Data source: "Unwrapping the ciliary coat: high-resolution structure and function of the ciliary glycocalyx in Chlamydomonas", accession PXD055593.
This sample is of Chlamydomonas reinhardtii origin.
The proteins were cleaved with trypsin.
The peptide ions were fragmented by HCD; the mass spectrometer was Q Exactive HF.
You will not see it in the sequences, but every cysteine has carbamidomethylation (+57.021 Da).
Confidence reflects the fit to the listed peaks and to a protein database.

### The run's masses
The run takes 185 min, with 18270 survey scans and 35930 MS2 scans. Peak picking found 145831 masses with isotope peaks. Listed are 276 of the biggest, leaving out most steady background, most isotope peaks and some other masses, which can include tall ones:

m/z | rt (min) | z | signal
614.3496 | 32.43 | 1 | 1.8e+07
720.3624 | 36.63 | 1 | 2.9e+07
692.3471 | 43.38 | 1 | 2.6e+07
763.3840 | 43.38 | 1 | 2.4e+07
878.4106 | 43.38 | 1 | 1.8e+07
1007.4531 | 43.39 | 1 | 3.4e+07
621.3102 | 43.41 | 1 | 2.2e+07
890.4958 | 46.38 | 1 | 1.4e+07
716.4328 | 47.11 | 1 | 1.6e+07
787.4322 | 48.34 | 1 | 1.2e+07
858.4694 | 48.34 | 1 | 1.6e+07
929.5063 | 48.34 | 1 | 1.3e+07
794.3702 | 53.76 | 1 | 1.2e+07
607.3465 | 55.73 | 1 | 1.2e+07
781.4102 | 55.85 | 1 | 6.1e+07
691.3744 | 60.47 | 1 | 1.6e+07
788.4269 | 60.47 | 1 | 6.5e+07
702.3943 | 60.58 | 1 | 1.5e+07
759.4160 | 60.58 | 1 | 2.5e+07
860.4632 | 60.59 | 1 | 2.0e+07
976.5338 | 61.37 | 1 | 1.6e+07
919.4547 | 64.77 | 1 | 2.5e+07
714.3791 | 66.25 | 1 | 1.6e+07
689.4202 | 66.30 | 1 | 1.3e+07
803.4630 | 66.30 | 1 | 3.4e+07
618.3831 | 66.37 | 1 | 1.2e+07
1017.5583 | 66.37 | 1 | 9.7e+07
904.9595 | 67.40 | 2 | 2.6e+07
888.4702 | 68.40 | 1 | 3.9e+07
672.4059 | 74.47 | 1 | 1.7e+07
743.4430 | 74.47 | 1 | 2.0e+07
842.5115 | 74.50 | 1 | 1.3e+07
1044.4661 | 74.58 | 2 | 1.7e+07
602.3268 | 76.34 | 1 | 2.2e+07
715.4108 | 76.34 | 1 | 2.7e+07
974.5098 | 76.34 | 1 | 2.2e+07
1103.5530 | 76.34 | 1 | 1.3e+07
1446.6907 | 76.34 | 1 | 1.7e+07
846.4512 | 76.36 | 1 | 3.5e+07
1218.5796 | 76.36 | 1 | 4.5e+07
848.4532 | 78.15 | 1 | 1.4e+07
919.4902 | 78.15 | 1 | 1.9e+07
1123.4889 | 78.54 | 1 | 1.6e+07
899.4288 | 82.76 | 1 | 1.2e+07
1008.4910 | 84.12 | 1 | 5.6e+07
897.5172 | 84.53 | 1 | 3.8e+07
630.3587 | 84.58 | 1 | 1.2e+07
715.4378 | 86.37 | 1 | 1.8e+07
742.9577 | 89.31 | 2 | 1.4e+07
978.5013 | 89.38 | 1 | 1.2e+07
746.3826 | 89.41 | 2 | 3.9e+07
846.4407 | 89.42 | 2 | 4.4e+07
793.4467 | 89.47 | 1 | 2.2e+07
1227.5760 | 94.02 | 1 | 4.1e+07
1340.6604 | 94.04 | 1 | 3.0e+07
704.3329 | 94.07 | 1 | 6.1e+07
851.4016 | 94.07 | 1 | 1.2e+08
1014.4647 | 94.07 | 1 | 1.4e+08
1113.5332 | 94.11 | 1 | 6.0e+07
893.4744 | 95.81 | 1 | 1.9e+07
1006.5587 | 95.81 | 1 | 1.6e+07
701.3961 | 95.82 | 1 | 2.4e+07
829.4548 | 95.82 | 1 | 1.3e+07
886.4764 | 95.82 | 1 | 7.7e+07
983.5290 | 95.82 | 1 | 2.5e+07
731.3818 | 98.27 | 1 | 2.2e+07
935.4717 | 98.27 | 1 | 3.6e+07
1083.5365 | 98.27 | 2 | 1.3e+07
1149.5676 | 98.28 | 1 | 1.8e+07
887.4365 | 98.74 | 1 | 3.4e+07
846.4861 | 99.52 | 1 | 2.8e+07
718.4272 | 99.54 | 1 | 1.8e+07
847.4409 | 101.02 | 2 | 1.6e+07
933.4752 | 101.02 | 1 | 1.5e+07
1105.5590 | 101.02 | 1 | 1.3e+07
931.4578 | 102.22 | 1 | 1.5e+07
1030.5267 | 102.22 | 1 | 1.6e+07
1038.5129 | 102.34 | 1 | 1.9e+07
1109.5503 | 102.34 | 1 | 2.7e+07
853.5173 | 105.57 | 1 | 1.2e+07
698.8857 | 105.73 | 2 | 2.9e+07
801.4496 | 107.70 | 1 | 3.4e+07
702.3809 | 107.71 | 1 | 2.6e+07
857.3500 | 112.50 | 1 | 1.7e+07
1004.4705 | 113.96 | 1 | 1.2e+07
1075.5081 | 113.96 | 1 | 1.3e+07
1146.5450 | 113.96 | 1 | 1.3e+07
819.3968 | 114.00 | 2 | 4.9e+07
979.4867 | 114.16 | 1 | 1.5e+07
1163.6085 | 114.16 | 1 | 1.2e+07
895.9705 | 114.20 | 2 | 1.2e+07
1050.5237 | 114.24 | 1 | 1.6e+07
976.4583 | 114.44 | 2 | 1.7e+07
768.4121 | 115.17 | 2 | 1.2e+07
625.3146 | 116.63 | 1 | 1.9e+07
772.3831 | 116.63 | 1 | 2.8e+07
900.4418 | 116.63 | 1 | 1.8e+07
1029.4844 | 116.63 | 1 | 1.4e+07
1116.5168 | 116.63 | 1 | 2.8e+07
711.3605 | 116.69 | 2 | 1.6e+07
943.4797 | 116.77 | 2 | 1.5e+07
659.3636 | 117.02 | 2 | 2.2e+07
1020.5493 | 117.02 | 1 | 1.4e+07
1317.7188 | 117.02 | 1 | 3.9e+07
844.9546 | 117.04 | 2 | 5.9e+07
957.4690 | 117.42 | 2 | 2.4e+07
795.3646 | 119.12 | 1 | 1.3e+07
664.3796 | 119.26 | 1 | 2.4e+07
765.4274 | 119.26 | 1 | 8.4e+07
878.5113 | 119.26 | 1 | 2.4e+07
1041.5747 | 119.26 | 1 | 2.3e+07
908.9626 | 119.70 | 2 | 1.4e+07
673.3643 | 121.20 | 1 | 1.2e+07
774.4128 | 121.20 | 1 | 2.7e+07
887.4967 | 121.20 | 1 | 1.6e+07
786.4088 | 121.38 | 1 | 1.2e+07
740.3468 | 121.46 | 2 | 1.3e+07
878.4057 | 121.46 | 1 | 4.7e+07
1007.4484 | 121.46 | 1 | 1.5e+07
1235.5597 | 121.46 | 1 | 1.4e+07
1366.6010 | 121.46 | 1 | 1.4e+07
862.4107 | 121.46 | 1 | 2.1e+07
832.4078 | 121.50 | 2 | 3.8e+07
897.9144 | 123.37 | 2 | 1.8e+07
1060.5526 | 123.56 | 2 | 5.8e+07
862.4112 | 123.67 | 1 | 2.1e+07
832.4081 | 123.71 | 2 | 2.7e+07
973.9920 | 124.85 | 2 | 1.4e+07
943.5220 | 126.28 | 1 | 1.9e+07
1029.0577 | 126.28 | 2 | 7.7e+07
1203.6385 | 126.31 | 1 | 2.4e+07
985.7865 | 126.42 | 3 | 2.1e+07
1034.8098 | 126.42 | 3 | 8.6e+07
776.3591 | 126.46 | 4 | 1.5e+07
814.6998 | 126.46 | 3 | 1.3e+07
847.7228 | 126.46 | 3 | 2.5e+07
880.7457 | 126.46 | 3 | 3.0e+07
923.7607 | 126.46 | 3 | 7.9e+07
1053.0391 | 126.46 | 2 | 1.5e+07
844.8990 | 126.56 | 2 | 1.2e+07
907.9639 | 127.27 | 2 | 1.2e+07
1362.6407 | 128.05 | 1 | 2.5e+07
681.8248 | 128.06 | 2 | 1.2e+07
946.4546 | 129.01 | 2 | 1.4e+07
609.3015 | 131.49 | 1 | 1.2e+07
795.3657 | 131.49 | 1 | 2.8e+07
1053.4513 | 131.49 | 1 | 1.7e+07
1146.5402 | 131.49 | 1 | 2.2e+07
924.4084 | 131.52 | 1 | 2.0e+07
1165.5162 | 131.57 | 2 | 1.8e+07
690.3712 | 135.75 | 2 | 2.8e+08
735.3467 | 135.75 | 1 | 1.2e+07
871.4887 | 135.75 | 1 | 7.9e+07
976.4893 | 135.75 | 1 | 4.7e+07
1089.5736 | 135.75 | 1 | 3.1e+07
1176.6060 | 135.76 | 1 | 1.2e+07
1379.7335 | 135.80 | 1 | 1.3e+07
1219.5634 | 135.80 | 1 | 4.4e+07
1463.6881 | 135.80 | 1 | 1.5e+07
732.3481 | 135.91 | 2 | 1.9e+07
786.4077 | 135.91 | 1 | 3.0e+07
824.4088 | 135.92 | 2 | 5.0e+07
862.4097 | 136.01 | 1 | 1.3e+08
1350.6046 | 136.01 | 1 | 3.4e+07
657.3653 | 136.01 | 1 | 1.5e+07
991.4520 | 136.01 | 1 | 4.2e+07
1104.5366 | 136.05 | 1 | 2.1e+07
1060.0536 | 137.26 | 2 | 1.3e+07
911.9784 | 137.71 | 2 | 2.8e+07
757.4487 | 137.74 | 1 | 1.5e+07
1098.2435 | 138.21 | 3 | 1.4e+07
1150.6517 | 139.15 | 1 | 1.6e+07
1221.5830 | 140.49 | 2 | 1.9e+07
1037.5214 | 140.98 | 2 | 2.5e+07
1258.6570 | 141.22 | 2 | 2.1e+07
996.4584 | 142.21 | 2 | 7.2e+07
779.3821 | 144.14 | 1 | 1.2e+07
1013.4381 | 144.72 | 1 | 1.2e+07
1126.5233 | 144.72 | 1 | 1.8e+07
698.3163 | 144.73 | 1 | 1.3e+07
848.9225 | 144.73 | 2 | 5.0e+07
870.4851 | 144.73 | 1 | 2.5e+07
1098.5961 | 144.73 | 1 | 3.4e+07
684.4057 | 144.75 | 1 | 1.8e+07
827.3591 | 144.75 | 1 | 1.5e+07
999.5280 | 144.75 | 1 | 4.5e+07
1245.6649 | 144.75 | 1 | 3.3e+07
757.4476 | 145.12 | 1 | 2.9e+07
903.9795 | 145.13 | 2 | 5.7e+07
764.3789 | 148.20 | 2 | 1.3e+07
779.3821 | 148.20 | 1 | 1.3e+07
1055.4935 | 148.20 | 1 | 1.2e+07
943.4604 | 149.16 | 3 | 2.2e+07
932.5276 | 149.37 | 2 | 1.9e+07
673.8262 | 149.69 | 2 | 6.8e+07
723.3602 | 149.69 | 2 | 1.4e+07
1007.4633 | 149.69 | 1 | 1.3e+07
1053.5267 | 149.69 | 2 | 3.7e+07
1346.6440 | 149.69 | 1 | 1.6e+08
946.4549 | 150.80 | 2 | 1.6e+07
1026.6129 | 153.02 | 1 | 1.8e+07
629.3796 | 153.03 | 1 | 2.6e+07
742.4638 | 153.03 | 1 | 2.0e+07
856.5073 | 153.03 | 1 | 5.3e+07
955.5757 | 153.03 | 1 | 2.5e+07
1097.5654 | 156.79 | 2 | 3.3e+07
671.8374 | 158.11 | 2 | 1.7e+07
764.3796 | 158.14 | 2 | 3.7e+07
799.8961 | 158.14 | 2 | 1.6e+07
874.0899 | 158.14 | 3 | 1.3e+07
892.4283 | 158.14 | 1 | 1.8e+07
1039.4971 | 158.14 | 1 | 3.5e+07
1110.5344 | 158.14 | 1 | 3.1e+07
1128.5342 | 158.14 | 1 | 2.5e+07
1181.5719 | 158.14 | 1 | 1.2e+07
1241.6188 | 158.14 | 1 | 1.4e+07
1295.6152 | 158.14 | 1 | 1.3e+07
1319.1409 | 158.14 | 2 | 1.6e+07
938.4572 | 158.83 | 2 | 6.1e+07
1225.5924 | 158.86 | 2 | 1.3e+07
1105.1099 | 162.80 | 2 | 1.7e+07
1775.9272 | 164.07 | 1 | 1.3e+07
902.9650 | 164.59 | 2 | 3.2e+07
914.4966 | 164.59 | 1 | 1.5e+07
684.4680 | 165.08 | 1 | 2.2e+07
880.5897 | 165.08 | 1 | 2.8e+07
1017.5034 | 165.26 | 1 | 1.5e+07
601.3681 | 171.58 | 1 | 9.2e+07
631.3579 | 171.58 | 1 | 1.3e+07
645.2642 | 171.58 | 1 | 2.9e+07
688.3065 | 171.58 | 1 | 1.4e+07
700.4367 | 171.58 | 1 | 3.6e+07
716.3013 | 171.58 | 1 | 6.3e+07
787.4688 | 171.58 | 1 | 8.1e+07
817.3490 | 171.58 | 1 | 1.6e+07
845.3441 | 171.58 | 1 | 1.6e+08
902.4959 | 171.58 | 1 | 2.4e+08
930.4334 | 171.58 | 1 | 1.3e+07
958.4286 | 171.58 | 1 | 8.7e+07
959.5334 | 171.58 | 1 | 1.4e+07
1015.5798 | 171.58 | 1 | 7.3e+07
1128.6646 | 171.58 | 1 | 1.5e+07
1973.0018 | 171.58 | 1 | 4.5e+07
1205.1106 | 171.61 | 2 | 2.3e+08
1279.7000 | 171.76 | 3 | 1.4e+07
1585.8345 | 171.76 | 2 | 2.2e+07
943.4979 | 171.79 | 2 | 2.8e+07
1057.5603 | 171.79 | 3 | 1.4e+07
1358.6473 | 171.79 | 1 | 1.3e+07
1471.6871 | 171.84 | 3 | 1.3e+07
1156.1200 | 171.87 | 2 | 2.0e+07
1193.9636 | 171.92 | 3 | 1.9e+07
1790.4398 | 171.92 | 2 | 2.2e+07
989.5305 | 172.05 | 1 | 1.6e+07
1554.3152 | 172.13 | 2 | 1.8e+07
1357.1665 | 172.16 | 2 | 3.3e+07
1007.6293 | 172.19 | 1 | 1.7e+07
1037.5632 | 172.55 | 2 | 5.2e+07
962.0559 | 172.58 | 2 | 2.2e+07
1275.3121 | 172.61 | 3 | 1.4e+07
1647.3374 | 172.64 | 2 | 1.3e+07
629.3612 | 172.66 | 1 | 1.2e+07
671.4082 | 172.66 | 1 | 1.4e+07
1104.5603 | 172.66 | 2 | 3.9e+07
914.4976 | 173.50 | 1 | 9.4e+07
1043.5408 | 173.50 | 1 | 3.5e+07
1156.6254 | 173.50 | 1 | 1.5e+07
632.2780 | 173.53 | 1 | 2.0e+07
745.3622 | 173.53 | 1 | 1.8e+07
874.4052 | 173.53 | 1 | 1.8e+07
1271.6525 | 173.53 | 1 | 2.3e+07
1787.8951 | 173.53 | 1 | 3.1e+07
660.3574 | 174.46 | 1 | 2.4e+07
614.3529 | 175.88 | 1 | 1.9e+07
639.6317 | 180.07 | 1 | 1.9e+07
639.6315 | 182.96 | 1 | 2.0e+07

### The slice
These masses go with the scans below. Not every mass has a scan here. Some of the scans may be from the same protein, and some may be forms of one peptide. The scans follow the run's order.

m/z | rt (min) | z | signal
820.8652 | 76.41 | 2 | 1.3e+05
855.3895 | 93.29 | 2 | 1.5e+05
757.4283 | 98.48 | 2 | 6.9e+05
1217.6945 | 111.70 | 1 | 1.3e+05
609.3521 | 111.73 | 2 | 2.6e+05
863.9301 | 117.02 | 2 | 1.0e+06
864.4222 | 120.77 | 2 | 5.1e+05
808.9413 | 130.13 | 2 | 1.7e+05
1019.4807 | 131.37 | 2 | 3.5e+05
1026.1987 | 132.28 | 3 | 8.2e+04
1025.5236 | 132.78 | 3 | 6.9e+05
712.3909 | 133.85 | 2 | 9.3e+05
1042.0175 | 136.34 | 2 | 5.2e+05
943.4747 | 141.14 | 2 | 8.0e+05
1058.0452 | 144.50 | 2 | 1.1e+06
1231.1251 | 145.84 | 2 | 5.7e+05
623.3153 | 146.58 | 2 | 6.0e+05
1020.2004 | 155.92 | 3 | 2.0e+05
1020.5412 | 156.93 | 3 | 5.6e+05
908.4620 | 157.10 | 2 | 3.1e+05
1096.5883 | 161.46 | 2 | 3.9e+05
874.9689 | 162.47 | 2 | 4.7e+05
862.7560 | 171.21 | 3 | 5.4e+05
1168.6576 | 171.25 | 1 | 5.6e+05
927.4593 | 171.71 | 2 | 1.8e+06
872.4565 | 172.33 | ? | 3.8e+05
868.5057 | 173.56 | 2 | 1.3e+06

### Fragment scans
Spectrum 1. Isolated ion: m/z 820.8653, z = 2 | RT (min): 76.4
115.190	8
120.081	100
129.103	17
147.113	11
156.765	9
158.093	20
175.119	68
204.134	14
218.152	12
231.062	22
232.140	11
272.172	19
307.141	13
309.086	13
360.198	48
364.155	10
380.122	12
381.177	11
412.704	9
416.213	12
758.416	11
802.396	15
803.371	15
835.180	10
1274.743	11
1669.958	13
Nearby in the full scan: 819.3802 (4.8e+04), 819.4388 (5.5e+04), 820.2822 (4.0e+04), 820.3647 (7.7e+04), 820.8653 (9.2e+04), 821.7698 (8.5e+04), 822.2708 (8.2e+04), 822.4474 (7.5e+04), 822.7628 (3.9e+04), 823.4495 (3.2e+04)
Annotated peaks: y1 175.119; y2 232.140; y3 360.198; y7 758.416; b2 231.062; y1-NH3 158.093; F immonium 120.081
Candidates, best first:
* DDFSSENSIAVDQGR selected as M+1	likely, 65%
Protein: Dynein axonemal heavy chain 7 (CHLRE_02g141606v5, A0A2K3E486), if the peptide is right

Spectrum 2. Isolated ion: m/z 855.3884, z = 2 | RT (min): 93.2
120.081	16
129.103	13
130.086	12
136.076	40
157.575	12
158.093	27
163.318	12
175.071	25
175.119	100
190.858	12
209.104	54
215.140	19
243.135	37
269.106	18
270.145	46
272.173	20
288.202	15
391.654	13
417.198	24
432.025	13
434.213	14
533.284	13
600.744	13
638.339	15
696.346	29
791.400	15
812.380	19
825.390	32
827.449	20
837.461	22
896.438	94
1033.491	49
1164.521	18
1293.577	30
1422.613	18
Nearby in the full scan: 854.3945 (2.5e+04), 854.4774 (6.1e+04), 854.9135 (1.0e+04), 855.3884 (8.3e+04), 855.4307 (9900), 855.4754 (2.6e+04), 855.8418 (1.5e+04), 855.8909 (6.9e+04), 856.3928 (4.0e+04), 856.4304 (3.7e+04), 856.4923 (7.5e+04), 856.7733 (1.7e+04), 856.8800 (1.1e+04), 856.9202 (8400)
Annotated peaks: y1 175.119; y4 434.213; y5 533.284; y6 696.346; y7 825.390; y8 896.438; y9 1033.491; y10 1164.521; y11 1293.577; y12 1422.613; b2 175.071; b4 417.198; y1-NH3 158.093; b3-H2O 270.145; int HA 209.104; int LE-CO 215.140; int LE 243.135; int MH 269.106; Y immonium 136.076
Candidates, best first:
* SSLEEMHAEYVGAMR	near certain, 99%
Protein: Dynein axonemal heavy chain 7 (CHLRE_02g141606v5, A0A2K3E486)

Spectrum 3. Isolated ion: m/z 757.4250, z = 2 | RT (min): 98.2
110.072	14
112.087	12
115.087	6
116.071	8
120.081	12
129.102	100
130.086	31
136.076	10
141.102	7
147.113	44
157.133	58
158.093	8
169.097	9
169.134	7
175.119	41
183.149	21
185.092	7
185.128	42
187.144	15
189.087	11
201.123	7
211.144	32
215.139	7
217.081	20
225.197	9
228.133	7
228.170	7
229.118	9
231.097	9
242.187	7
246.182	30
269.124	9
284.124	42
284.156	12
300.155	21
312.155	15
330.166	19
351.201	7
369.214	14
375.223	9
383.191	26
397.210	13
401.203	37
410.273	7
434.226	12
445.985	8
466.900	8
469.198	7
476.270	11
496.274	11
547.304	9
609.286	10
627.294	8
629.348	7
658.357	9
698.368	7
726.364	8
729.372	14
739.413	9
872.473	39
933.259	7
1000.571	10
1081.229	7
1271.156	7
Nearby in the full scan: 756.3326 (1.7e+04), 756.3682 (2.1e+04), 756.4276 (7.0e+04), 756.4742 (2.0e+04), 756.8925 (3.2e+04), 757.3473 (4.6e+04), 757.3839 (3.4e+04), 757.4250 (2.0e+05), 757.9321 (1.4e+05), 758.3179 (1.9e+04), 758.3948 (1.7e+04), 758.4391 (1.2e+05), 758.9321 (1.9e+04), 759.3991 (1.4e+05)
Annotated peaks: y1 147.113; y2 246.182; y3 375.223; y4 476.270; y8 872.473; y9 1000.571; b2 185.128; b3 300.155; b4 401.203; y1-H2O 129.102; y1-NH3 130.086; y2-H2O 228.170; b4-H2O 383.191; b5-H2O 496.274; a2 157.133; int PAD 284.124; int LDT-H2O 312.155; int LDT 330.166; int PADI 397.210; int PADITE 627.294
Candidates, best first:
* ALDTLKPADITEVK	near certain, 99%
Protein: Dynein axonemal heavy chain 7 (CHLRE_02g141606v5, A0A2K3E486)

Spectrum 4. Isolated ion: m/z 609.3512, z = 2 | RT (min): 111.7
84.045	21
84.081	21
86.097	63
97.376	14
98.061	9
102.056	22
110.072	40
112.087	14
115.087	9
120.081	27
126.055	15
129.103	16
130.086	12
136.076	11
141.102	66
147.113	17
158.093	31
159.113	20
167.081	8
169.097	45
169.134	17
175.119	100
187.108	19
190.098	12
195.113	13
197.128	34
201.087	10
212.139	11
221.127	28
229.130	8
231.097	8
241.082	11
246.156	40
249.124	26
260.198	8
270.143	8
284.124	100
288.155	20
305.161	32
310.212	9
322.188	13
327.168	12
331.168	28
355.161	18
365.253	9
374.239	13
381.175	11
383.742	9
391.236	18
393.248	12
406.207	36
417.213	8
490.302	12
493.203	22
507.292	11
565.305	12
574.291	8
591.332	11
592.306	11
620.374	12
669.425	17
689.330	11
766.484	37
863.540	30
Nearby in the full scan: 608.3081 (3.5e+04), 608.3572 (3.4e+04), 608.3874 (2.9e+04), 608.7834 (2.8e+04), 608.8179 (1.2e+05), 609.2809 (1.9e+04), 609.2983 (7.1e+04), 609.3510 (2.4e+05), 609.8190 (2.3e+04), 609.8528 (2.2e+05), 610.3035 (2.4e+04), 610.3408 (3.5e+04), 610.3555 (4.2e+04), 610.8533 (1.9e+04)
Annotated peaks: y1 147.113; y2 260.198; y3 374.239; y6 669.425; y7 766.484; y7++ 383.742; y8 863.540; b2 169.097; b3 284.124; b4 355.161; y1-H2O 129.103; y1-NH3 130.086; a2 141.102; a4 327.168; int DAPP 381.175; int PPPV 391.236; int PPVV 393.248; int PPPVV 490.302; int PPVVN 507.292; int PPVVNI 620.374; K-NH3 immonium 84.081; L/I immonium 86.097
Candidates, best first:
* PADAPPPVVNIK	near certain, 99%
Protein: Dynein axonemal heavy chain 7 (CHLRE_02g141606v5, A0A2K3E486)

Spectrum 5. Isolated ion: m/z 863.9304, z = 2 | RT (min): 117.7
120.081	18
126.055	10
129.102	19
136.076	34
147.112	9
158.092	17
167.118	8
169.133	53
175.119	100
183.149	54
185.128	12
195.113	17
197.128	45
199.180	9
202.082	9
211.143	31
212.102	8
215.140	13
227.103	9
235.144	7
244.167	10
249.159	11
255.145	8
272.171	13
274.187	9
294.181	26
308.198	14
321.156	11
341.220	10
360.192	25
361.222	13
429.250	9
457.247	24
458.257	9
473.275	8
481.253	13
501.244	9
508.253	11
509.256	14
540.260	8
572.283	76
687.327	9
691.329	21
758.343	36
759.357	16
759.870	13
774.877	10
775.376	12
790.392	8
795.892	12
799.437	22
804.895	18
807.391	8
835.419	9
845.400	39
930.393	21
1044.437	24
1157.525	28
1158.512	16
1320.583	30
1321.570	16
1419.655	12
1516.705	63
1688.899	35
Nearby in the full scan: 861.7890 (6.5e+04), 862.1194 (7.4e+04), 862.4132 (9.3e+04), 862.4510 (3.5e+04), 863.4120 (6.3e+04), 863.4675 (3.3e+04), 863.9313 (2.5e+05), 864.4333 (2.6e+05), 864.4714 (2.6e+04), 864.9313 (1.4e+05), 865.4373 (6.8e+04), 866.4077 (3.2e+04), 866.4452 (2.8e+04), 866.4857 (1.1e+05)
Annotated peaks: y1 175.119; y3 501.244; y4 572.283; y6 758.343; y8 930.393; y9 1044.437; y10 1157.525; y11 1320.583; y12 1419.655; y13 1516.705; y14++ 807.391; b2 211.143; b3 308.198; y1-NH3 158.092; y2-NH3 321.156; a2 183.149; int PP-CO 167.118; int PV-CO 169.133; int PP 195.113; int PV 197.128; int PPV 294.181; int PVY 360.192; int PPVY 457.247; int PVYI 473.275; Y immonium 136.076
Candidates, best first:
* LPPVYINGDADAYYR	near certain, 99%
Protein: Dynein axonemal heavy chain 7 (CHLRE_02g141606v5, A0A2K3E486)

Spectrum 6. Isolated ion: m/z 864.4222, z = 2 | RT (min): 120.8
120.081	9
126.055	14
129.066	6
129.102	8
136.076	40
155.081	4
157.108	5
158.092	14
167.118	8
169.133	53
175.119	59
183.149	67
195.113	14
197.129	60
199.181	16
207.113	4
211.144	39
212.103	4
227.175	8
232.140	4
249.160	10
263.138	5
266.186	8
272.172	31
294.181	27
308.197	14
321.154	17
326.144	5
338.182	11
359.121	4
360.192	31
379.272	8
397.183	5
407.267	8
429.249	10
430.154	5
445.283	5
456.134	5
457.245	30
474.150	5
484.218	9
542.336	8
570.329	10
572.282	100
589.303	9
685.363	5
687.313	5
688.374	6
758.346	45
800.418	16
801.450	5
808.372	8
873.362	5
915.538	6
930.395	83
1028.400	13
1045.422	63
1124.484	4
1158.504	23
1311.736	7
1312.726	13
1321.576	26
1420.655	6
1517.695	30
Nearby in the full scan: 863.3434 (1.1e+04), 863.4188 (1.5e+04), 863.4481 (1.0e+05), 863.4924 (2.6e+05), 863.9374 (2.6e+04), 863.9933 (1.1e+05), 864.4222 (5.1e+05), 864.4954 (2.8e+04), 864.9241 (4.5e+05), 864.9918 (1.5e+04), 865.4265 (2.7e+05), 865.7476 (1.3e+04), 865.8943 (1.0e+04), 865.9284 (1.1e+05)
Relative to scan 5, this peptide measures about 0.98 Da heavier. The peaks in common include scan 5's b2, b3, y1, y4, y6 and y8. Moved by the same mass: that scan's y9 to 1045.422, y10 to 1158.504, y11 to 1321.576, y13 to 1517.695.
Annotated peaks: y1 175.119; y2 338.182; y4 572.282; y5 687.313; y6 758.346; y8 930.395; y9 1045.422; y10 1158.504; y11 1321.576; y13 1517.695; b2 211.144; b3 308.197; b4 407.267; b5 570.329; y1-H2O 157.108; y1-NH3 158.092; y2-NH3 321.154; y3-NH3 484.218; y9-NH3 1028.400; a2 183.149; a4 379.272; a5 542.336; int PP-CO 167.118; int PV-CO 169.133; int PP 195.113; int PV 197.129; int VY 263.138; int PPV 294.181; int N(deam)GDA 359.121; int PVY 360.192; int PPVY 457.245; Y immonium 136.076
Candidates, best first:
* LPPVYIN(deam)GDADAYYR	near certain, 99%
Protein: Dynein axonemal heavy chain 7 (CHLRE_02g141606v5, A0A2K3E486)

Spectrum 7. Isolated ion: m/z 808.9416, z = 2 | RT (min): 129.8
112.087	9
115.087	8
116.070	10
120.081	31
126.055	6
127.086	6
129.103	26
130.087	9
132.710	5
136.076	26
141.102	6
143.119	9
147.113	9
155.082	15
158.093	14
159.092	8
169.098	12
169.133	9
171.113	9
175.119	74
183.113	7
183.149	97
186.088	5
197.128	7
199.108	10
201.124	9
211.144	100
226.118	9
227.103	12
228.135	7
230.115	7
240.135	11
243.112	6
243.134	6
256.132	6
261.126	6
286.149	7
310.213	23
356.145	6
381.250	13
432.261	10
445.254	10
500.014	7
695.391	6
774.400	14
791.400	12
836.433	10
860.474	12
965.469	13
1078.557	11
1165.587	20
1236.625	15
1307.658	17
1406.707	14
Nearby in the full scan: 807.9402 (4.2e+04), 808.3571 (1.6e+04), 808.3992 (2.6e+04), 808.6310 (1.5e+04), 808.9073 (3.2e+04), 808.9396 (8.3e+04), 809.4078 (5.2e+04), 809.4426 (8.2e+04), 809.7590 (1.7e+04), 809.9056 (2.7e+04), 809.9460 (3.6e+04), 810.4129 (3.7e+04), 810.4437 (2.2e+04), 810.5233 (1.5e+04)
Annotated peaks: y1 175.119; y4 445.254; y7 836.433; y8 965.469; y9 1078.557; y10 1165.587; y11 1236.625; y12 1307.658; b2 211.144; b3 310.213; b4 381.250; y1-NH3 158.093; y2-NH3 286.149; a2 183.149; int VA-CO 143.119; int VA 171.113; int SL-H2O 183.113; int SL 201.124; int AAS 230.115; int LE 243.134; R-NH3 immonium 112.087; Y immonium 136.076
Candidates, best first:
* PLVAASLEVYEAAQR	near certain, 99%
Protein: Dynein axonemal heavy chain 7 (CHLRE_02g141606v5, A0A2K3E486)

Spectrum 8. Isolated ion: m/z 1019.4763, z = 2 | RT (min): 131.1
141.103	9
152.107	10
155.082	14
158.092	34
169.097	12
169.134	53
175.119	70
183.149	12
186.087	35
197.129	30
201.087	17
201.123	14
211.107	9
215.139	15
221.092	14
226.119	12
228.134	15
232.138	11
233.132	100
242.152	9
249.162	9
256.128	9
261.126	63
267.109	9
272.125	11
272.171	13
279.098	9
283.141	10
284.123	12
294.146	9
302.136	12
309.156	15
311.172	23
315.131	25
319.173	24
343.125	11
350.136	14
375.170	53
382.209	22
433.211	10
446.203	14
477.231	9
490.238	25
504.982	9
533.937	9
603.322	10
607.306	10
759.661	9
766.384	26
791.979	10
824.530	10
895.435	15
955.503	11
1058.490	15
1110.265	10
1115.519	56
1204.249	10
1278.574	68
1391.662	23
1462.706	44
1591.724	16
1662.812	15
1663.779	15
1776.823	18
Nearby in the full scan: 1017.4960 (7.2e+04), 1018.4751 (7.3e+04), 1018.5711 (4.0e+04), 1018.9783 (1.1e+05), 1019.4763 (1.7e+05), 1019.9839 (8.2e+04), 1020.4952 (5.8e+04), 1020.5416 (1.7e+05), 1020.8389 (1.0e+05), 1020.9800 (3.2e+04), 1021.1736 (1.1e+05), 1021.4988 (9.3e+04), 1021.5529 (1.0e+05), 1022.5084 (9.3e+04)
Annotated peaks: y1 175.119; y2 232.138; y3 319.173; y4 433.211; y5 490.238; y6 603.322; y7 766.384; y8 895.435; y9 1058.490; y10 1115.519; y11 1278.574; y12 1391.662; y13 1462.706; y14 1591.724; y16 1776.823; b2 261.126; b3 375.170; b4 446.203; y1-NH3 158.092; b2-CH4SO 197.129; b3-CH4SO 311.172; b4-CH4SO 382.209; a2 233.132; int NA 186.087; int AE 201.087; int YG 221.092; int IN 228.134; int AEA 272.125; int NAE 315.131; int GYE 350.136; int EALY 477.231
Candidates, best first:
* M(ox)INAEALYGYEYLGNSGR selected as M+1	near certain, 99%
Protein: Dynein axonemal heavy chain 7 (CHLRE_02g141606v5, A0A2K3E486)

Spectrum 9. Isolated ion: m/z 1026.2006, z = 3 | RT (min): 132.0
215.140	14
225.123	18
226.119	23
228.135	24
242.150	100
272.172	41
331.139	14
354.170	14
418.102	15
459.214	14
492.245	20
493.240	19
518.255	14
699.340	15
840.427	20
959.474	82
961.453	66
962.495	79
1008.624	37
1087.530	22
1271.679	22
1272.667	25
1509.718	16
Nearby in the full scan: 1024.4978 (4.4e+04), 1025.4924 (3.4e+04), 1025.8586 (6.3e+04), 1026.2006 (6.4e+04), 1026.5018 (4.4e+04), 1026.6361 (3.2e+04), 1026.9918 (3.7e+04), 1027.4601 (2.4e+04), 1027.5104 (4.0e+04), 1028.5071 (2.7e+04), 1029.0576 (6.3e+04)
Annotated peaks: y4 492.245; y8 959.474; y9 1087.530; y11 1271.679; b2 242.150; b2-NH3 225.123
Candidates, best first:
* LQVTEESVTGM(ox)KEELIALQPQLEESTR selected as M+2	toss-up, 60%
Protein: Dynein axonemal heavy chain 7 (CHLRE_02g141606v5, A0A2K3E486), if the peptide is right

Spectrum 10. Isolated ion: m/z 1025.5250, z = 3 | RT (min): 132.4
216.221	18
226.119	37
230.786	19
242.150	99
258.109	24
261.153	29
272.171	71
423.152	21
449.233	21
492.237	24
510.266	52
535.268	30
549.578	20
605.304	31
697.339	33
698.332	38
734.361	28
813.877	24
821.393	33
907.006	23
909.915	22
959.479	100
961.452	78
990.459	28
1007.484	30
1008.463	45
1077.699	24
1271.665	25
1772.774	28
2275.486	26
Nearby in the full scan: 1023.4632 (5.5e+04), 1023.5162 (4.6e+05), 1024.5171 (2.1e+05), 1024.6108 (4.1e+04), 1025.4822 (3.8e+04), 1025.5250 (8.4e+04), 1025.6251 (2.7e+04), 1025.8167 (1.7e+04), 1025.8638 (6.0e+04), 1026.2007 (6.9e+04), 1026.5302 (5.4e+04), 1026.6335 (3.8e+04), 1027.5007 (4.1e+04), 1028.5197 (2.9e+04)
Annotated peaks: y4 492.237; y6 734.361; y8 959.479; y11 1271.665; b2 242.150; y9-H2O++ 535.268
Candidates, best first:
* LQVTEESVTGM(ox)KEELIALQPQLEESTR	toss-up, 60%
Protein: Dynein axonemal heavy chain 7 (CHLRE_02g141606v5, A0A2K3E486), if the peptide is right

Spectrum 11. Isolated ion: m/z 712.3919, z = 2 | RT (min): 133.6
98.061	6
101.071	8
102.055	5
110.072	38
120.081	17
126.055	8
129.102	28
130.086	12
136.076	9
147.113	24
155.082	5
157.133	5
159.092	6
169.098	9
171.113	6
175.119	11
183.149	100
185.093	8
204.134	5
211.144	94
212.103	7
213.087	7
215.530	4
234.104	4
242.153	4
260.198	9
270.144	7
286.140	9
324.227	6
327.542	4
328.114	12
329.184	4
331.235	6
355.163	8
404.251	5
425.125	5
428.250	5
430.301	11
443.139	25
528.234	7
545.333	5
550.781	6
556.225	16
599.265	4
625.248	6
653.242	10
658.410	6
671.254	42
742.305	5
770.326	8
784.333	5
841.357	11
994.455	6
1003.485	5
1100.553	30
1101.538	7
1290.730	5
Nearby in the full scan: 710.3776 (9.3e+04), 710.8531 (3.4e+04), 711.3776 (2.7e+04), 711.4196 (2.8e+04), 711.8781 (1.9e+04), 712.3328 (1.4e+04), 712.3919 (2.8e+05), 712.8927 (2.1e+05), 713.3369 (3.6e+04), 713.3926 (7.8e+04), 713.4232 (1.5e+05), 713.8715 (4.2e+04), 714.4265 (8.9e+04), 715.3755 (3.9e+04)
Annotated peaks: y1 147.113; y2 260.198; y3 331.235; y4 430.301; y5 545.333; y6 658.410; y9 1003.485; y10 1100.553; y10++ 550.781; b2 211.144; b3 324.227; b9 994.455; y1-H2O 129.102; y1-NH3 130.086; a2 183.149; int VA 171.113; int PD-CO 185.093; int PD 213.087; int DVA 286.140; int PDD 328.114; int PDDD 443.139; int PDDDL 556.225; int PDDDLD 671.254
Candidates, best first:
* LPIPDDDLDVAIK	near certain, 99%
Protein: Dynein axonemal heavy chain 7 (CHLRE_02g141606v5, A0A2K3E486)

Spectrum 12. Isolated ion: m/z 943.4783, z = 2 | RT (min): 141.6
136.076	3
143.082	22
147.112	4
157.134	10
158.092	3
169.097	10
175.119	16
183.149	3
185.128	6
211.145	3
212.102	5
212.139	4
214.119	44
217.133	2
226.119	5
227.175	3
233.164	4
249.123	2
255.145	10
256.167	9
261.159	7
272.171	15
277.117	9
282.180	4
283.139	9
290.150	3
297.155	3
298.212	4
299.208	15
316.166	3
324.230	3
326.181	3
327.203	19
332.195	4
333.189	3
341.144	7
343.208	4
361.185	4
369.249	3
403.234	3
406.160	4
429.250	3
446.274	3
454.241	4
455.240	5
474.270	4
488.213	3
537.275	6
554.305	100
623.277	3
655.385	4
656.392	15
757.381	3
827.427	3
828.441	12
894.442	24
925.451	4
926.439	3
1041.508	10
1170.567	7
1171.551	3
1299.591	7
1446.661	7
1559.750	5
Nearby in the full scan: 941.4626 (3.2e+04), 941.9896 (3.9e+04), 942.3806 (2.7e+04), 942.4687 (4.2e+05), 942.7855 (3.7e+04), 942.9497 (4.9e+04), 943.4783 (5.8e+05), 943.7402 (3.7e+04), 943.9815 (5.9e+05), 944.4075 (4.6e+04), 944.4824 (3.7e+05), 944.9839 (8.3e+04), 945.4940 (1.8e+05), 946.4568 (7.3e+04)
Annotated peaks: y1 175.119; y2 272.171; y3 343.208; y5 554.305; y8 894.442; y9 1041.508; y11 1299.591; y12 1446.661; y13 1559.750; b2 143.082; b3 214.119; b4 327.203; y1-NH3 158.092; y2-NH3 255.145; y3-NH3 326.181; y5-NH3 537.275; b8-H2O 827.427; a4 299.208; int AI-CO 157.134; int AP 169.097; int AI 185.128; int PN 212.102; int PQ 226.119; int IL 227.175; int LF-CO 233.164; int FE-CO 249.123; int AAI 256.167; int LF 261.159; int FE 277.117; int PNA 283.139; int AIL 298.212; int PQD 341.144; int AAIL 369.249; int FEE 406.160; int FPQD 488.213; int PQDPNA 623.277
Candidates, best first:
* AAAILFEEFPQDPNAPR	near certain, 99%
Protein: Dynein axonemal heavy chain 7 (CHLRE_02g141606v5, A0A2K3E486)

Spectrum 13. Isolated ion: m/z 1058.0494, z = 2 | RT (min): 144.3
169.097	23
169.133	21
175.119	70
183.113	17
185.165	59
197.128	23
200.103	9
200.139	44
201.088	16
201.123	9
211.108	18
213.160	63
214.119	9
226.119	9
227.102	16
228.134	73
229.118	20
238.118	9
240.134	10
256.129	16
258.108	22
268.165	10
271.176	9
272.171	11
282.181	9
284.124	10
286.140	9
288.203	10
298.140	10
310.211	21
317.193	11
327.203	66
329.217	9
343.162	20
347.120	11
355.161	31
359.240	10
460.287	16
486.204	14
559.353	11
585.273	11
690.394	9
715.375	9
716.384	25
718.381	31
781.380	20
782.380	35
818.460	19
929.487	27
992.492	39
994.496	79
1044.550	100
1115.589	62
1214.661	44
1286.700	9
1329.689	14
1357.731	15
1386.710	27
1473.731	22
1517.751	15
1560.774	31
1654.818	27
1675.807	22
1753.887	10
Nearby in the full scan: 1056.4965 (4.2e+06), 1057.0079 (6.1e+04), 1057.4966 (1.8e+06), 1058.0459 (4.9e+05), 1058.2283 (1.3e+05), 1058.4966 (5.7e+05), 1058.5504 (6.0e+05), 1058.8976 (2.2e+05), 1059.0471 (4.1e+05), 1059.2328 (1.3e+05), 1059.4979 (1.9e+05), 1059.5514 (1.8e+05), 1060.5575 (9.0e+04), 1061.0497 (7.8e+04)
Annotated peaks: y1 175.119; y2 288.203; y3 359.240; y4 460.287; y5 559.353; y6 690.394; y7 818.460; y9 1044.550; y10 1115.589; y11 1214.661; y12 1329.689; y13 1386.710; y14 1473.731; y15 1560.774; y16 1675.807; b2 213.160; b3 327.203; y2-NH3 271.176; y8-H2O 929.487; a2 185.165; int AP 169.097; int VT-H2O 183.113; int LN-CO 200.139; int VT 201.123; int PE 227.102; int LN 228.134; int LD 229.118; int EQ 258.108; int VAP 268.165; int DVA 286.140; int APE 298.140; int NLD 343.162; int DSSG 347.120; int PEQ 355.161; int PEQM 486.204; int PEQMV 585.273
Candidates, best first:
* VLNLDSSGDVAPEQMVTALR	near certain, 99%
Protein: Dynein axonemal heavy chain 7 (CHLRE_02g141606v5, A0A2K3E486)

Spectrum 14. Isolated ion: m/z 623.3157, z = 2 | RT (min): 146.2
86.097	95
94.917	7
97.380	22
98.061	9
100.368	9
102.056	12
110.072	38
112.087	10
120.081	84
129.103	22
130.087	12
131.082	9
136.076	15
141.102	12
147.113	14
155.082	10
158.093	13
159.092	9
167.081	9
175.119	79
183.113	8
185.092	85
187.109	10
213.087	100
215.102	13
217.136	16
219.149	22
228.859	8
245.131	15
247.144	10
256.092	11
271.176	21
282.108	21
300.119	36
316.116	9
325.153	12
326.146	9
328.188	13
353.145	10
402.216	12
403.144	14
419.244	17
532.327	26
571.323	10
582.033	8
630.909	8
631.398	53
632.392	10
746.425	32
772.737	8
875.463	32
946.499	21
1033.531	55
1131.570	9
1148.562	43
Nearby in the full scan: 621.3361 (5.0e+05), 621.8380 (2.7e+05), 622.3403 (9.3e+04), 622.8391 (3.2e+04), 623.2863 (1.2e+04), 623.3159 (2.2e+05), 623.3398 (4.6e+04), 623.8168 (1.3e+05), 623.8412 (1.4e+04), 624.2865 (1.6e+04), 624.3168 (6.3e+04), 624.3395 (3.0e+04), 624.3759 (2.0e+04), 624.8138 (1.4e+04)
Annotated peaks: y1 175.119; y3 419.244; y4 532.327; y5 631.398; y6 746.425; y7 875.463; y8 946.499; y9 1033.531; y10 1148.562; b2 213.087; b3 300.119; y1-NH3 158.093; y2-NH3 271.176; y3-NH3 402.216; b3-H2O 282.108; b4-H2O 353.145; a2 185.092; int DV-CO 187.109; int DV 215.102; int LM-CO 217.136; int LM 245.131; int AED 316.116; int DVL 328.188; int DSAE 403.144; L/I immonium 86.097; E immonium 102.056; R-NH3 immonium 112.087
Candidates, best first:
* PDSAEDVLMLR	near certain, 99%
Protein: Dynein axonemal heavy chain 7 (CHLRE_02g141606v5, A0A2K3E486)

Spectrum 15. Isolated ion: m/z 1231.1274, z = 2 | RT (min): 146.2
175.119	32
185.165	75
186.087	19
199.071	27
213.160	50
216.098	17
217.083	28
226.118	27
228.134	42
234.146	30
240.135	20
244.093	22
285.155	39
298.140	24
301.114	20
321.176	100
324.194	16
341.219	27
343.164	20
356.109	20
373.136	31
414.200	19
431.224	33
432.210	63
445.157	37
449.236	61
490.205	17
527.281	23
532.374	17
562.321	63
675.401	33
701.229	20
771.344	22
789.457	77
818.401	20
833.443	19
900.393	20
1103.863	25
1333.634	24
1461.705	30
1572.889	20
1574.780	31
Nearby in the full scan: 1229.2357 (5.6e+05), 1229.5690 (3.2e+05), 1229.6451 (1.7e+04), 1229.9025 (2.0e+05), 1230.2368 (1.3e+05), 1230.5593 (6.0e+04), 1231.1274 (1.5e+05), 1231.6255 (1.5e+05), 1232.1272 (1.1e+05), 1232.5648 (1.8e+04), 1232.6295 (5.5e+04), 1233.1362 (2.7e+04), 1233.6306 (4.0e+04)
Annotated peaks: y2 234.146; y3 321.176; y4 449.236; y5 562.321; y6 675.401; y7 789.457; y13 1461.705; y14 1574.780; b2 213.160; y4-H2O 431.224; y4-NH3 432.210; a2 185.165; int SE-H2O 199.071; int QS 216.098; int SE 217.083; int NI 228.134; int GNI 285.155; int EGN 301.114; int NIL 341.219; int EGNI 414.200; int DEEA 445.157
Candidates, best first:
* VLSSSEGNILEDEEAVNILQSSK	very likely, 90%
Protein: Dynein axonemal heavy chain 7 (CHLRE_02g141606v5, A0A2K3E486)

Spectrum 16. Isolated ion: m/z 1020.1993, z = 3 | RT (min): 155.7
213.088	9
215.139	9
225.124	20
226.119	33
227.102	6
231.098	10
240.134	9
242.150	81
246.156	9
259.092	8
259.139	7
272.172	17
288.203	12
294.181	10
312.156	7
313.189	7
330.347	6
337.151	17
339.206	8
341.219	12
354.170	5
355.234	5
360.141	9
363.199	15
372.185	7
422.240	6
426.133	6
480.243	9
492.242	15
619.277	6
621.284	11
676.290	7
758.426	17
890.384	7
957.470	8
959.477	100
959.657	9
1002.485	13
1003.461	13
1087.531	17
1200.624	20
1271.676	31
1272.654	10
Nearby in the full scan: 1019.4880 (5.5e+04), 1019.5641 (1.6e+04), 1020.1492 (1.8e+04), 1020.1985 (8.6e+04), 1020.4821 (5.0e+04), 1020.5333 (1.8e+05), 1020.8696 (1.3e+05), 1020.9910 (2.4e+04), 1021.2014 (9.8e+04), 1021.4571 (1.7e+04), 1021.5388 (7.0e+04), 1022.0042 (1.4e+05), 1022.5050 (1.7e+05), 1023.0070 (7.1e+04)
Annotated peaks: y3 363.199; y4 492.242; y5 621.284; y8 959.477; y8++ 480.243; y9 1087.531; y10 1200.624; b2 242.150; b3 341.219; y2-NH3 259.139; b2-NH3 225.124; int TE-H2O 213.088; int QP 226.119; int TE 231.098; int EE 259.092; int ALQ 313.189; int LQP 339.206; int TEE 360.141
Candidates, best first:
* LQVTEESVTGMKEELIALQPQLEESTR	very likely, 90%
Protein: Dynein axonemal heavy chain 7 (CHLRE_02g141606v5, A0A2K3E486)

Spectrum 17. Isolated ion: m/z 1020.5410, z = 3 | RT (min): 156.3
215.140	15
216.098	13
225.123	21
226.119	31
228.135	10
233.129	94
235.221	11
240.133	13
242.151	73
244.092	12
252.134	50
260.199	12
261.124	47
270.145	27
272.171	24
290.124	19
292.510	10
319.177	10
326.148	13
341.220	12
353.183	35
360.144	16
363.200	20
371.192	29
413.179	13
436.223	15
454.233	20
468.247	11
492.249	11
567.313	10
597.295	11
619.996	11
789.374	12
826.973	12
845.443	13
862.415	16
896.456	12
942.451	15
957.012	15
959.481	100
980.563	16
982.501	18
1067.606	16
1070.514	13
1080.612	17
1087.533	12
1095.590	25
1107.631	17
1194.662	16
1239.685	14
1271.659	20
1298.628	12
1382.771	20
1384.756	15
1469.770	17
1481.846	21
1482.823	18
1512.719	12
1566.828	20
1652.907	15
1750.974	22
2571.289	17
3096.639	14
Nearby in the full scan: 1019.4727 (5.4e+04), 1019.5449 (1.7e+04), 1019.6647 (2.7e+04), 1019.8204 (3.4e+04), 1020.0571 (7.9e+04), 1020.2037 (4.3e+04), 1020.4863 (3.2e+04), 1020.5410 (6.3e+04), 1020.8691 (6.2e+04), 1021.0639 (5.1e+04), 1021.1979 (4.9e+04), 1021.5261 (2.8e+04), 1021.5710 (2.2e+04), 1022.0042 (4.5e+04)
Annotated peaks: y3 363.200; y4 492.249; y7 862.415; y8 959.481; y9 1087.533; y11 1271.659; y12 1384.756; y26+++ 982.501; b2 242.151; b3 341.220; y8-NH3 942.451; y9-NH3 1070.514; b2-NH3 225.123; int QLE-H2O 353.183; int TEE 360.144; int QLE 371.192; int PQLE 468.247
Candidates, best first:
* LQVTEESVTGMKEELIALQPQLEESTR selected as M+1	very likely, 90%
Protein: Dynein axonemal heavy chain 7 (CHLRE_02g141606v5, A0A2K3E486)

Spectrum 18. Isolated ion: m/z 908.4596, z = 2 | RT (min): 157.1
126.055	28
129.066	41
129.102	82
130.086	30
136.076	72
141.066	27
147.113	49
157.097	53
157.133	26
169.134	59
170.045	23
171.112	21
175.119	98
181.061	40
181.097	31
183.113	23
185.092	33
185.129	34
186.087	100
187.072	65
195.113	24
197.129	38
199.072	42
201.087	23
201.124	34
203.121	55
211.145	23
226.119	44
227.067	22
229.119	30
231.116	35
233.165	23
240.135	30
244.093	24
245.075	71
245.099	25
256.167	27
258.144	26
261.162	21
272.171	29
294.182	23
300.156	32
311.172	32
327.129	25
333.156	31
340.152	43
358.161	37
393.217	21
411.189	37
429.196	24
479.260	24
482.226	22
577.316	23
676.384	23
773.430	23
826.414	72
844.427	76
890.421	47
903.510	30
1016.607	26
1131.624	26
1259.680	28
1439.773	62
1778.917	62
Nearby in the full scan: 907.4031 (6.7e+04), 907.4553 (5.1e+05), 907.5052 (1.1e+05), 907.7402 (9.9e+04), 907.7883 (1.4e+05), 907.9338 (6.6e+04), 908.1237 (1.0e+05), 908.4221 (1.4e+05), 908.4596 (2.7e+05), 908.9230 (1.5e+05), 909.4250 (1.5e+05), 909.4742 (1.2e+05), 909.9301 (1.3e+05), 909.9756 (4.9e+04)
Annotated peaks: y1 175.119; y5 577.316; y6 676.384; y8 903.510; y10 1131.624; y11 1259.680; b2 185.092; y13-CH4SO 1439.773; a2 157.097
Candidates, best first:
* SPQPM(ox)QDINLVASLMR	very likely, 90%
Protein: Dynein axonemal heavy chain 7 (CHLRE_02g141606v5, A0A2K3E486)

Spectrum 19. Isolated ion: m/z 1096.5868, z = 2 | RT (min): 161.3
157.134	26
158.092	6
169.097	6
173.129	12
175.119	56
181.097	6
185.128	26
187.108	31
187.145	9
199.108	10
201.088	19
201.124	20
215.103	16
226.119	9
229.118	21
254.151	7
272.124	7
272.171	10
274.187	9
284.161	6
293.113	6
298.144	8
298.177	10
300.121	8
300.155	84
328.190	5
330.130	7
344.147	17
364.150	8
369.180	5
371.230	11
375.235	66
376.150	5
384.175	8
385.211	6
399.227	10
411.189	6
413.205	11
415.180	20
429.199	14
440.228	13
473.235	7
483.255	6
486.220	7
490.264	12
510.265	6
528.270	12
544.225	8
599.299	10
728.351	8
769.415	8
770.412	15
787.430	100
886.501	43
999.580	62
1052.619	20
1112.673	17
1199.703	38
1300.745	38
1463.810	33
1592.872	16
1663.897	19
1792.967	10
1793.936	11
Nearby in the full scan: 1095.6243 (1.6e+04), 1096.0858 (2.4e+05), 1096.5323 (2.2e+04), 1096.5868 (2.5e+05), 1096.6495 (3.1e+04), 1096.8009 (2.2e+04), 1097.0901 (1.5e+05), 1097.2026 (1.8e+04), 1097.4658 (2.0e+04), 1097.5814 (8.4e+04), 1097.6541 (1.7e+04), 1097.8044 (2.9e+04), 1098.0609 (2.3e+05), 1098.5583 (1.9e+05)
Annotated peaks: y1 175.119; y2 274.187; y3 375.235; y4 490.264; y7 787.430; y8 886.501; y9 999.580; y10 1112.673; y11 1199.703; y12 1300.745; y13 1463.810; y14 1592.872; y15 1663.897; b2 185.128; b3 300.155; b4 399.227; b5 528.270; b6 599.299; b7 728.351; y1-NH3 158.092; y4-NH3 473.235; y7-H2O 769.415; y7-NH3 770.412; b5-H2O 510.265; a2 157.134; a4 371.230; int SI-CO 173.129; int PT-H2O 181.097; int DV-CO 187.108; int PT 199.108; int EA 201.088; int SI 201.124; int DV 215.103; int LD 229.118; int EY 293.113; int VPT 298.177; int EAE 330.130; int DVE 344.147; int AEY 364.150; int PTVD 413.205; int DVEA 415.180; int VEAE 429.199
Candidates, best first:
* ALDVEAEYTSIIVPTVDTVR selected as M+1	near certain, 99%
Protein: Dynein axonemal heavy chain 7 (CHLRE_02g141606v5, A0A2K3E486)

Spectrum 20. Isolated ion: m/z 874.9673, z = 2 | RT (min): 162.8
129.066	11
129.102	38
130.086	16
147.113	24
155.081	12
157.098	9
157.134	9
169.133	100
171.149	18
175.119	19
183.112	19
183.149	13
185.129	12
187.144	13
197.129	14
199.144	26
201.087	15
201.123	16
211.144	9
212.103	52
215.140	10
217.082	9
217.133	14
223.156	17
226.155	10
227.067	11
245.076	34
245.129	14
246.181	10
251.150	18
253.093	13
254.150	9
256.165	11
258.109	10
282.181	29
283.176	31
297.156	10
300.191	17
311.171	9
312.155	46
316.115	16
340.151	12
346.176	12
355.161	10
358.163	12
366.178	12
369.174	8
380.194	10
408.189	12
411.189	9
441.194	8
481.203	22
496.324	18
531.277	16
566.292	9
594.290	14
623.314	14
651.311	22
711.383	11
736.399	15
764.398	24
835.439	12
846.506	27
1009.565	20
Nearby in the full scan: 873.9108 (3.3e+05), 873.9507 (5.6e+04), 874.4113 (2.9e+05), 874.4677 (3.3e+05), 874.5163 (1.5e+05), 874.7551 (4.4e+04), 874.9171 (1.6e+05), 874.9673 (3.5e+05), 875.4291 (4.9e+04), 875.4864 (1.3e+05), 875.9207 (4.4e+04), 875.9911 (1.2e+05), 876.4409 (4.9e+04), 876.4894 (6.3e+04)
Annotated peaks: y1 147.113; y2 246.181; y4 496.324; y9 1009.565; b3 212.103; b4 311.171; y1-H2O 129.102; y1-NH3 130.086; b5-H2O 408.189; a4 283.176
Candidates, best first:
* GGPVDEALGLLDDHIVK selected as M+1	very likely, 85%
Protein: Dynein axonemal heavy chain 7 (CHLRE_02g141606v5, A0A2K3E486)

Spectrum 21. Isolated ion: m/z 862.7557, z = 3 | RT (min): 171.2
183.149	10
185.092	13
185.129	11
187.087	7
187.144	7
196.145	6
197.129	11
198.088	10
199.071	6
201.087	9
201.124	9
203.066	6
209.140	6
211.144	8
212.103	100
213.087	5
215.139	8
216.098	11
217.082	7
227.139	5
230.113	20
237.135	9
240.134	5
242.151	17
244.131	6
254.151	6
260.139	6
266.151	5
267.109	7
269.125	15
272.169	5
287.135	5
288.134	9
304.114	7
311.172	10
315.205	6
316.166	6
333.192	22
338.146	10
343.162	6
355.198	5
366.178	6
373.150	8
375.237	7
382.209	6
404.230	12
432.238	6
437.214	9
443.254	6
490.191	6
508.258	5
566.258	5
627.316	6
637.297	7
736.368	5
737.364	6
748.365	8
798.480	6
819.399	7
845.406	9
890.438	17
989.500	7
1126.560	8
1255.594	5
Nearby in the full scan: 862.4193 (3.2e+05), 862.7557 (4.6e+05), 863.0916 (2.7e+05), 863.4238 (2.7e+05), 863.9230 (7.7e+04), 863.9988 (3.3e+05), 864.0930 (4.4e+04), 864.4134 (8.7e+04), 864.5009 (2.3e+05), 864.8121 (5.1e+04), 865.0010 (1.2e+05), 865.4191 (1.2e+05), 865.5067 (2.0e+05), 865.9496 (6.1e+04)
Annotated peaks: y2 333.192; y3 404.230; y6 748.365; y7 819.399; y8 890.438; y9 989.500; y10 1126.560; y11 1255.594; b3 230.113; y2-NH3 316.166; y6-NH3++ 366.178; y8-NH3++ 437.214; b3-H2O 212.103; b5-H2O 382.209; int GAS-H2O 198.088; int GAS 216.098; int ALG 242.151; int ANT-H2O 269.125; int ANT 287.135; int SDT 304.114; int AEH 338.146; int WAD 373.150; int SDTW 490.191
Candidates, best first:
* ASALGASDTWADLAEHVAANTEAWK selected as M+1	very likely, 90%
Protein: Dynein axonemal heavy chain 7 (CHLRE_02g141606v5, A0A2K3E486)

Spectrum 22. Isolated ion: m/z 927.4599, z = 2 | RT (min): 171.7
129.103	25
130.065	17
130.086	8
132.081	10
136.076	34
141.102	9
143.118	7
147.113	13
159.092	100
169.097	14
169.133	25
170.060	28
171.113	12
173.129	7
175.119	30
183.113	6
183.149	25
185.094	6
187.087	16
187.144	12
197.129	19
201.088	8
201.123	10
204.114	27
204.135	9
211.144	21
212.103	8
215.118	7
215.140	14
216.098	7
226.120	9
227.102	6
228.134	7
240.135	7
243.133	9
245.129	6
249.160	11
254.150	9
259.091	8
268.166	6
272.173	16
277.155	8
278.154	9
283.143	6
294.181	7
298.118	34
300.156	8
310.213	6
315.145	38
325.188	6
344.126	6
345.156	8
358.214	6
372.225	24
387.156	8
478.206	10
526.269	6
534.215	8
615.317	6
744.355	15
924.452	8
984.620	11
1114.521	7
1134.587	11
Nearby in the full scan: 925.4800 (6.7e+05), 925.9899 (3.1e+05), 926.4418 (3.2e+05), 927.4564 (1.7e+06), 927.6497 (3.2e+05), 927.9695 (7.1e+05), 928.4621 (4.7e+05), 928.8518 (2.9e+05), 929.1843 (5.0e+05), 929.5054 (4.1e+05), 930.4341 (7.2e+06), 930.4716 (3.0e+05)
Annotated peaks: y1 147.113; y2 278.154; y8 924.452; y10 1134.587; b2 315.145; b3 478.206; y1-H2O 129.103; y1-NH3 130.086; b2-NH3 298.118; int PIF 358.214; int PIFGAE 615.317; Y immonium 136.076; W immonium 159.092
Candidates, best first:
* WQYLEPIFGAEEIMK	very likely, 90%
Protein: Dynein axonemal heavy chain 7 (CHLRE_02g141606v5, A0A2K3E486)

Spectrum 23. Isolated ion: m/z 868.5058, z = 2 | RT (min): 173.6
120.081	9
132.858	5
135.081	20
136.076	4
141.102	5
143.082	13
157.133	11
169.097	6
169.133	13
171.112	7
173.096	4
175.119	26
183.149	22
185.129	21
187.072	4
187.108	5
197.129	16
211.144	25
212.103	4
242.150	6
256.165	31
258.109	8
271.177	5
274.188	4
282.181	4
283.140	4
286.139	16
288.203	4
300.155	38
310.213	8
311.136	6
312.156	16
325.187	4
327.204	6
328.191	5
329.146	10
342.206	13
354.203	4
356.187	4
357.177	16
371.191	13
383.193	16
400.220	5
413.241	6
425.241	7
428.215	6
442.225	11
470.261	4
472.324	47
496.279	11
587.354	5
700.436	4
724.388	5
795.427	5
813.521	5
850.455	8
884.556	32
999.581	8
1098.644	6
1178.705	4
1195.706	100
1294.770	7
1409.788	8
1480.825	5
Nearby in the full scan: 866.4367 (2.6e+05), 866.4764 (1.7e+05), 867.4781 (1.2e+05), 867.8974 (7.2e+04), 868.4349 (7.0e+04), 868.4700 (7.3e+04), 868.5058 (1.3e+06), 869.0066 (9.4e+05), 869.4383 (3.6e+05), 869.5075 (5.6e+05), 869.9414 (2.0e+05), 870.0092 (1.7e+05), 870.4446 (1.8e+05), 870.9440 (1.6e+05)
Annotated peaks: y1 175.119; y2 288.203; y4 472.324; y5 587.354; y6 700.436; y7 813.521; y8 884.556; y9 999.581; y10 1098.644; y11 1195.706; y12 1294.770; y13 1409.788; y14 1480.825; b2 143.082; b3 256.165; b4 327.204; b5 442.225; y2-NH3 271.177; int AL-CO 157.133; int VP-CO 169.133; int AL 185.129; int AD 187.072; int VP 197.129; int ADV 286.139; int LAD 300.155; int DVP 312.156; int ALAD 371.191; int ADVP 383.193; int DALL 413.241; int PVDAL 496.279
Candidates, best first:
* AALADVPVDALLDAILR	near certain, 99%
Protein: Dynein axonemal heavy chain 7 (CHLRE_02g141606v5, A0A2K3E486)

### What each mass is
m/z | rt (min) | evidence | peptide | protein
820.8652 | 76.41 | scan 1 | DDFSSENSIAVDQGR selected as M+1 (uncertain) | Dynein axonemal heavy chain 7 (A0A2K3E486), if the peptide is right
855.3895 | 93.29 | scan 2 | SSLEEMHAEYVGAMR | Dynein axonemal heavy chain 7 (A0A2K3E486)
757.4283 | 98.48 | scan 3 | ALDTLKPADITEVK | Dynein axonemal heavy chain 7 (A0A2K3E486)
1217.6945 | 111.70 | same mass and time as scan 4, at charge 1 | PADAPPPVVNIK | Dynein axonemal heavy chain 7 (A0A2K3E486)
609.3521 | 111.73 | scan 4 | PADAPPPVVNIK | Dynein axonemal heavy chain 7 (A0A2K3E486)
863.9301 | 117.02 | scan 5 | LPPVYINGDADAYYR | Dynein axonemal heavy chain 7 (A0A2K3E486)
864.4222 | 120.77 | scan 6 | LPPVYIN(deam)GDADAYYR | Dynein axonemal heavy chain 7 (A0A2K3E486)
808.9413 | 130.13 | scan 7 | PLVAASLEVYEAAQR | Dynein axonemal heavy chain 7 (A0A2K3E486)
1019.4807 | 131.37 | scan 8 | M(ox)INAEALYGYEYLGNSGR selected as M+1 | Dynein axonemal heavy chain 7 (A0A2K3E486)
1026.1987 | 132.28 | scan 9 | LQVTEESVTGM(ox)KEELIALQPQLEESTR selected as M+2 (uncertain) | Dynein axonemal heavy chain 7 (A0A2K3E486), if the peptide is right
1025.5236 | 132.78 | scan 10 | LQVTEESVTGM(ox)KEELIALQPQLEESTR (uncertain) | Dynein axonemal heavy chain 7 (A0A2K3E486), if the peptide is right
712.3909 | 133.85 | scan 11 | LPIPDDDLDVAIK | Dynein axonemal heavy chain 7 (A0A2K3E486)
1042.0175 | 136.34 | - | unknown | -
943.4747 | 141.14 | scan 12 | AAAILFEEFPQDPNAPR | Dynein axonemal heavy chain 7 (A0A2K3E486)
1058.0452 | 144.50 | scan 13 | VLNLDSSGDVAPEQMVTALR | Dynein axonemal heavy chain 7 (A0A2K3E486)
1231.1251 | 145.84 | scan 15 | VLSSSEGNILEDEEAVNILQSSK | Dynein axonemal heavy chain 7 (A0A2K3E486)
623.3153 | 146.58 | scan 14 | PDSAEDVLMLR | Dynein axonemal heavy chain 7 (A0A2K3E486)
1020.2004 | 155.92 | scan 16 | LQVTEESVTGMKEELIALQPQLEESTR | Dynein axonemal heavy chain 7 (A0A2K3E486)
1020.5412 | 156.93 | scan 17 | LQVTEESVTGMKEELIALQPQLEESTR selected as M+1 | Dynein axonemal heavy chain 7 (A0A2K3E486)
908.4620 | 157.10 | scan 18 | SPQPM(ox)QDINLVASLMR | Dynein axonemal heavy chain 7 (A0A2K3E486)
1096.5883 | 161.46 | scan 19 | ALDVEAEYTSIIVPTVDTVR selected as M+1 | Dynein axonemal heavy chain 7 (A0A2K3E486)
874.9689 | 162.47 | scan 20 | GGPVDEALGLLDDHIVK selected as M+1 | Dynein axonemal heavy chain 7 (A0A2K3E486)
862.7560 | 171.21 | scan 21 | ASALGASDTWADLAEHVAANTEAWK selected as M+1 | Dynein axonemal heavy chain 7 (A0A2K3E486)
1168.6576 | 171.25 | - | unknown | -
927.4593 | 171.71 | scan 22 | WQYLEPIFGAEEIMK | Dynein axonemal heavy chain 7 (A0A2K3E486)
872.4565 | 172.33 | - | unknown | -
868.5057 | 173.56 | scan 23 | AALADVPVDALLDAILR | Dynein axonemal heavy chain 7 (A0A2K3E486)

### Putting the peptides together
- Scans 2, 3, 4, 5, 6, 7, 8, 11, 12, 13, 14, 15, 16, 17, 18, 19, 20, 21, 22 and 23: 18 peptides of Dynein axonemal heavy chain 7 (CHLRE_02g141606v5, A0A2K3E486). These scans cover residues 119-135, 223-239, 287-301, 437-451, 753-765, 1049-1065, 1106-1120, 1413-1430, 1650-1660, 1933-1948, 1962-1973, 2069-2088, 2281-2295, 2377-2396, 2722-2748, 2809-2822, 3279-3301 and 3461-3485 of its 4152 residues. Scans 1, 9 and 10 may belong here too.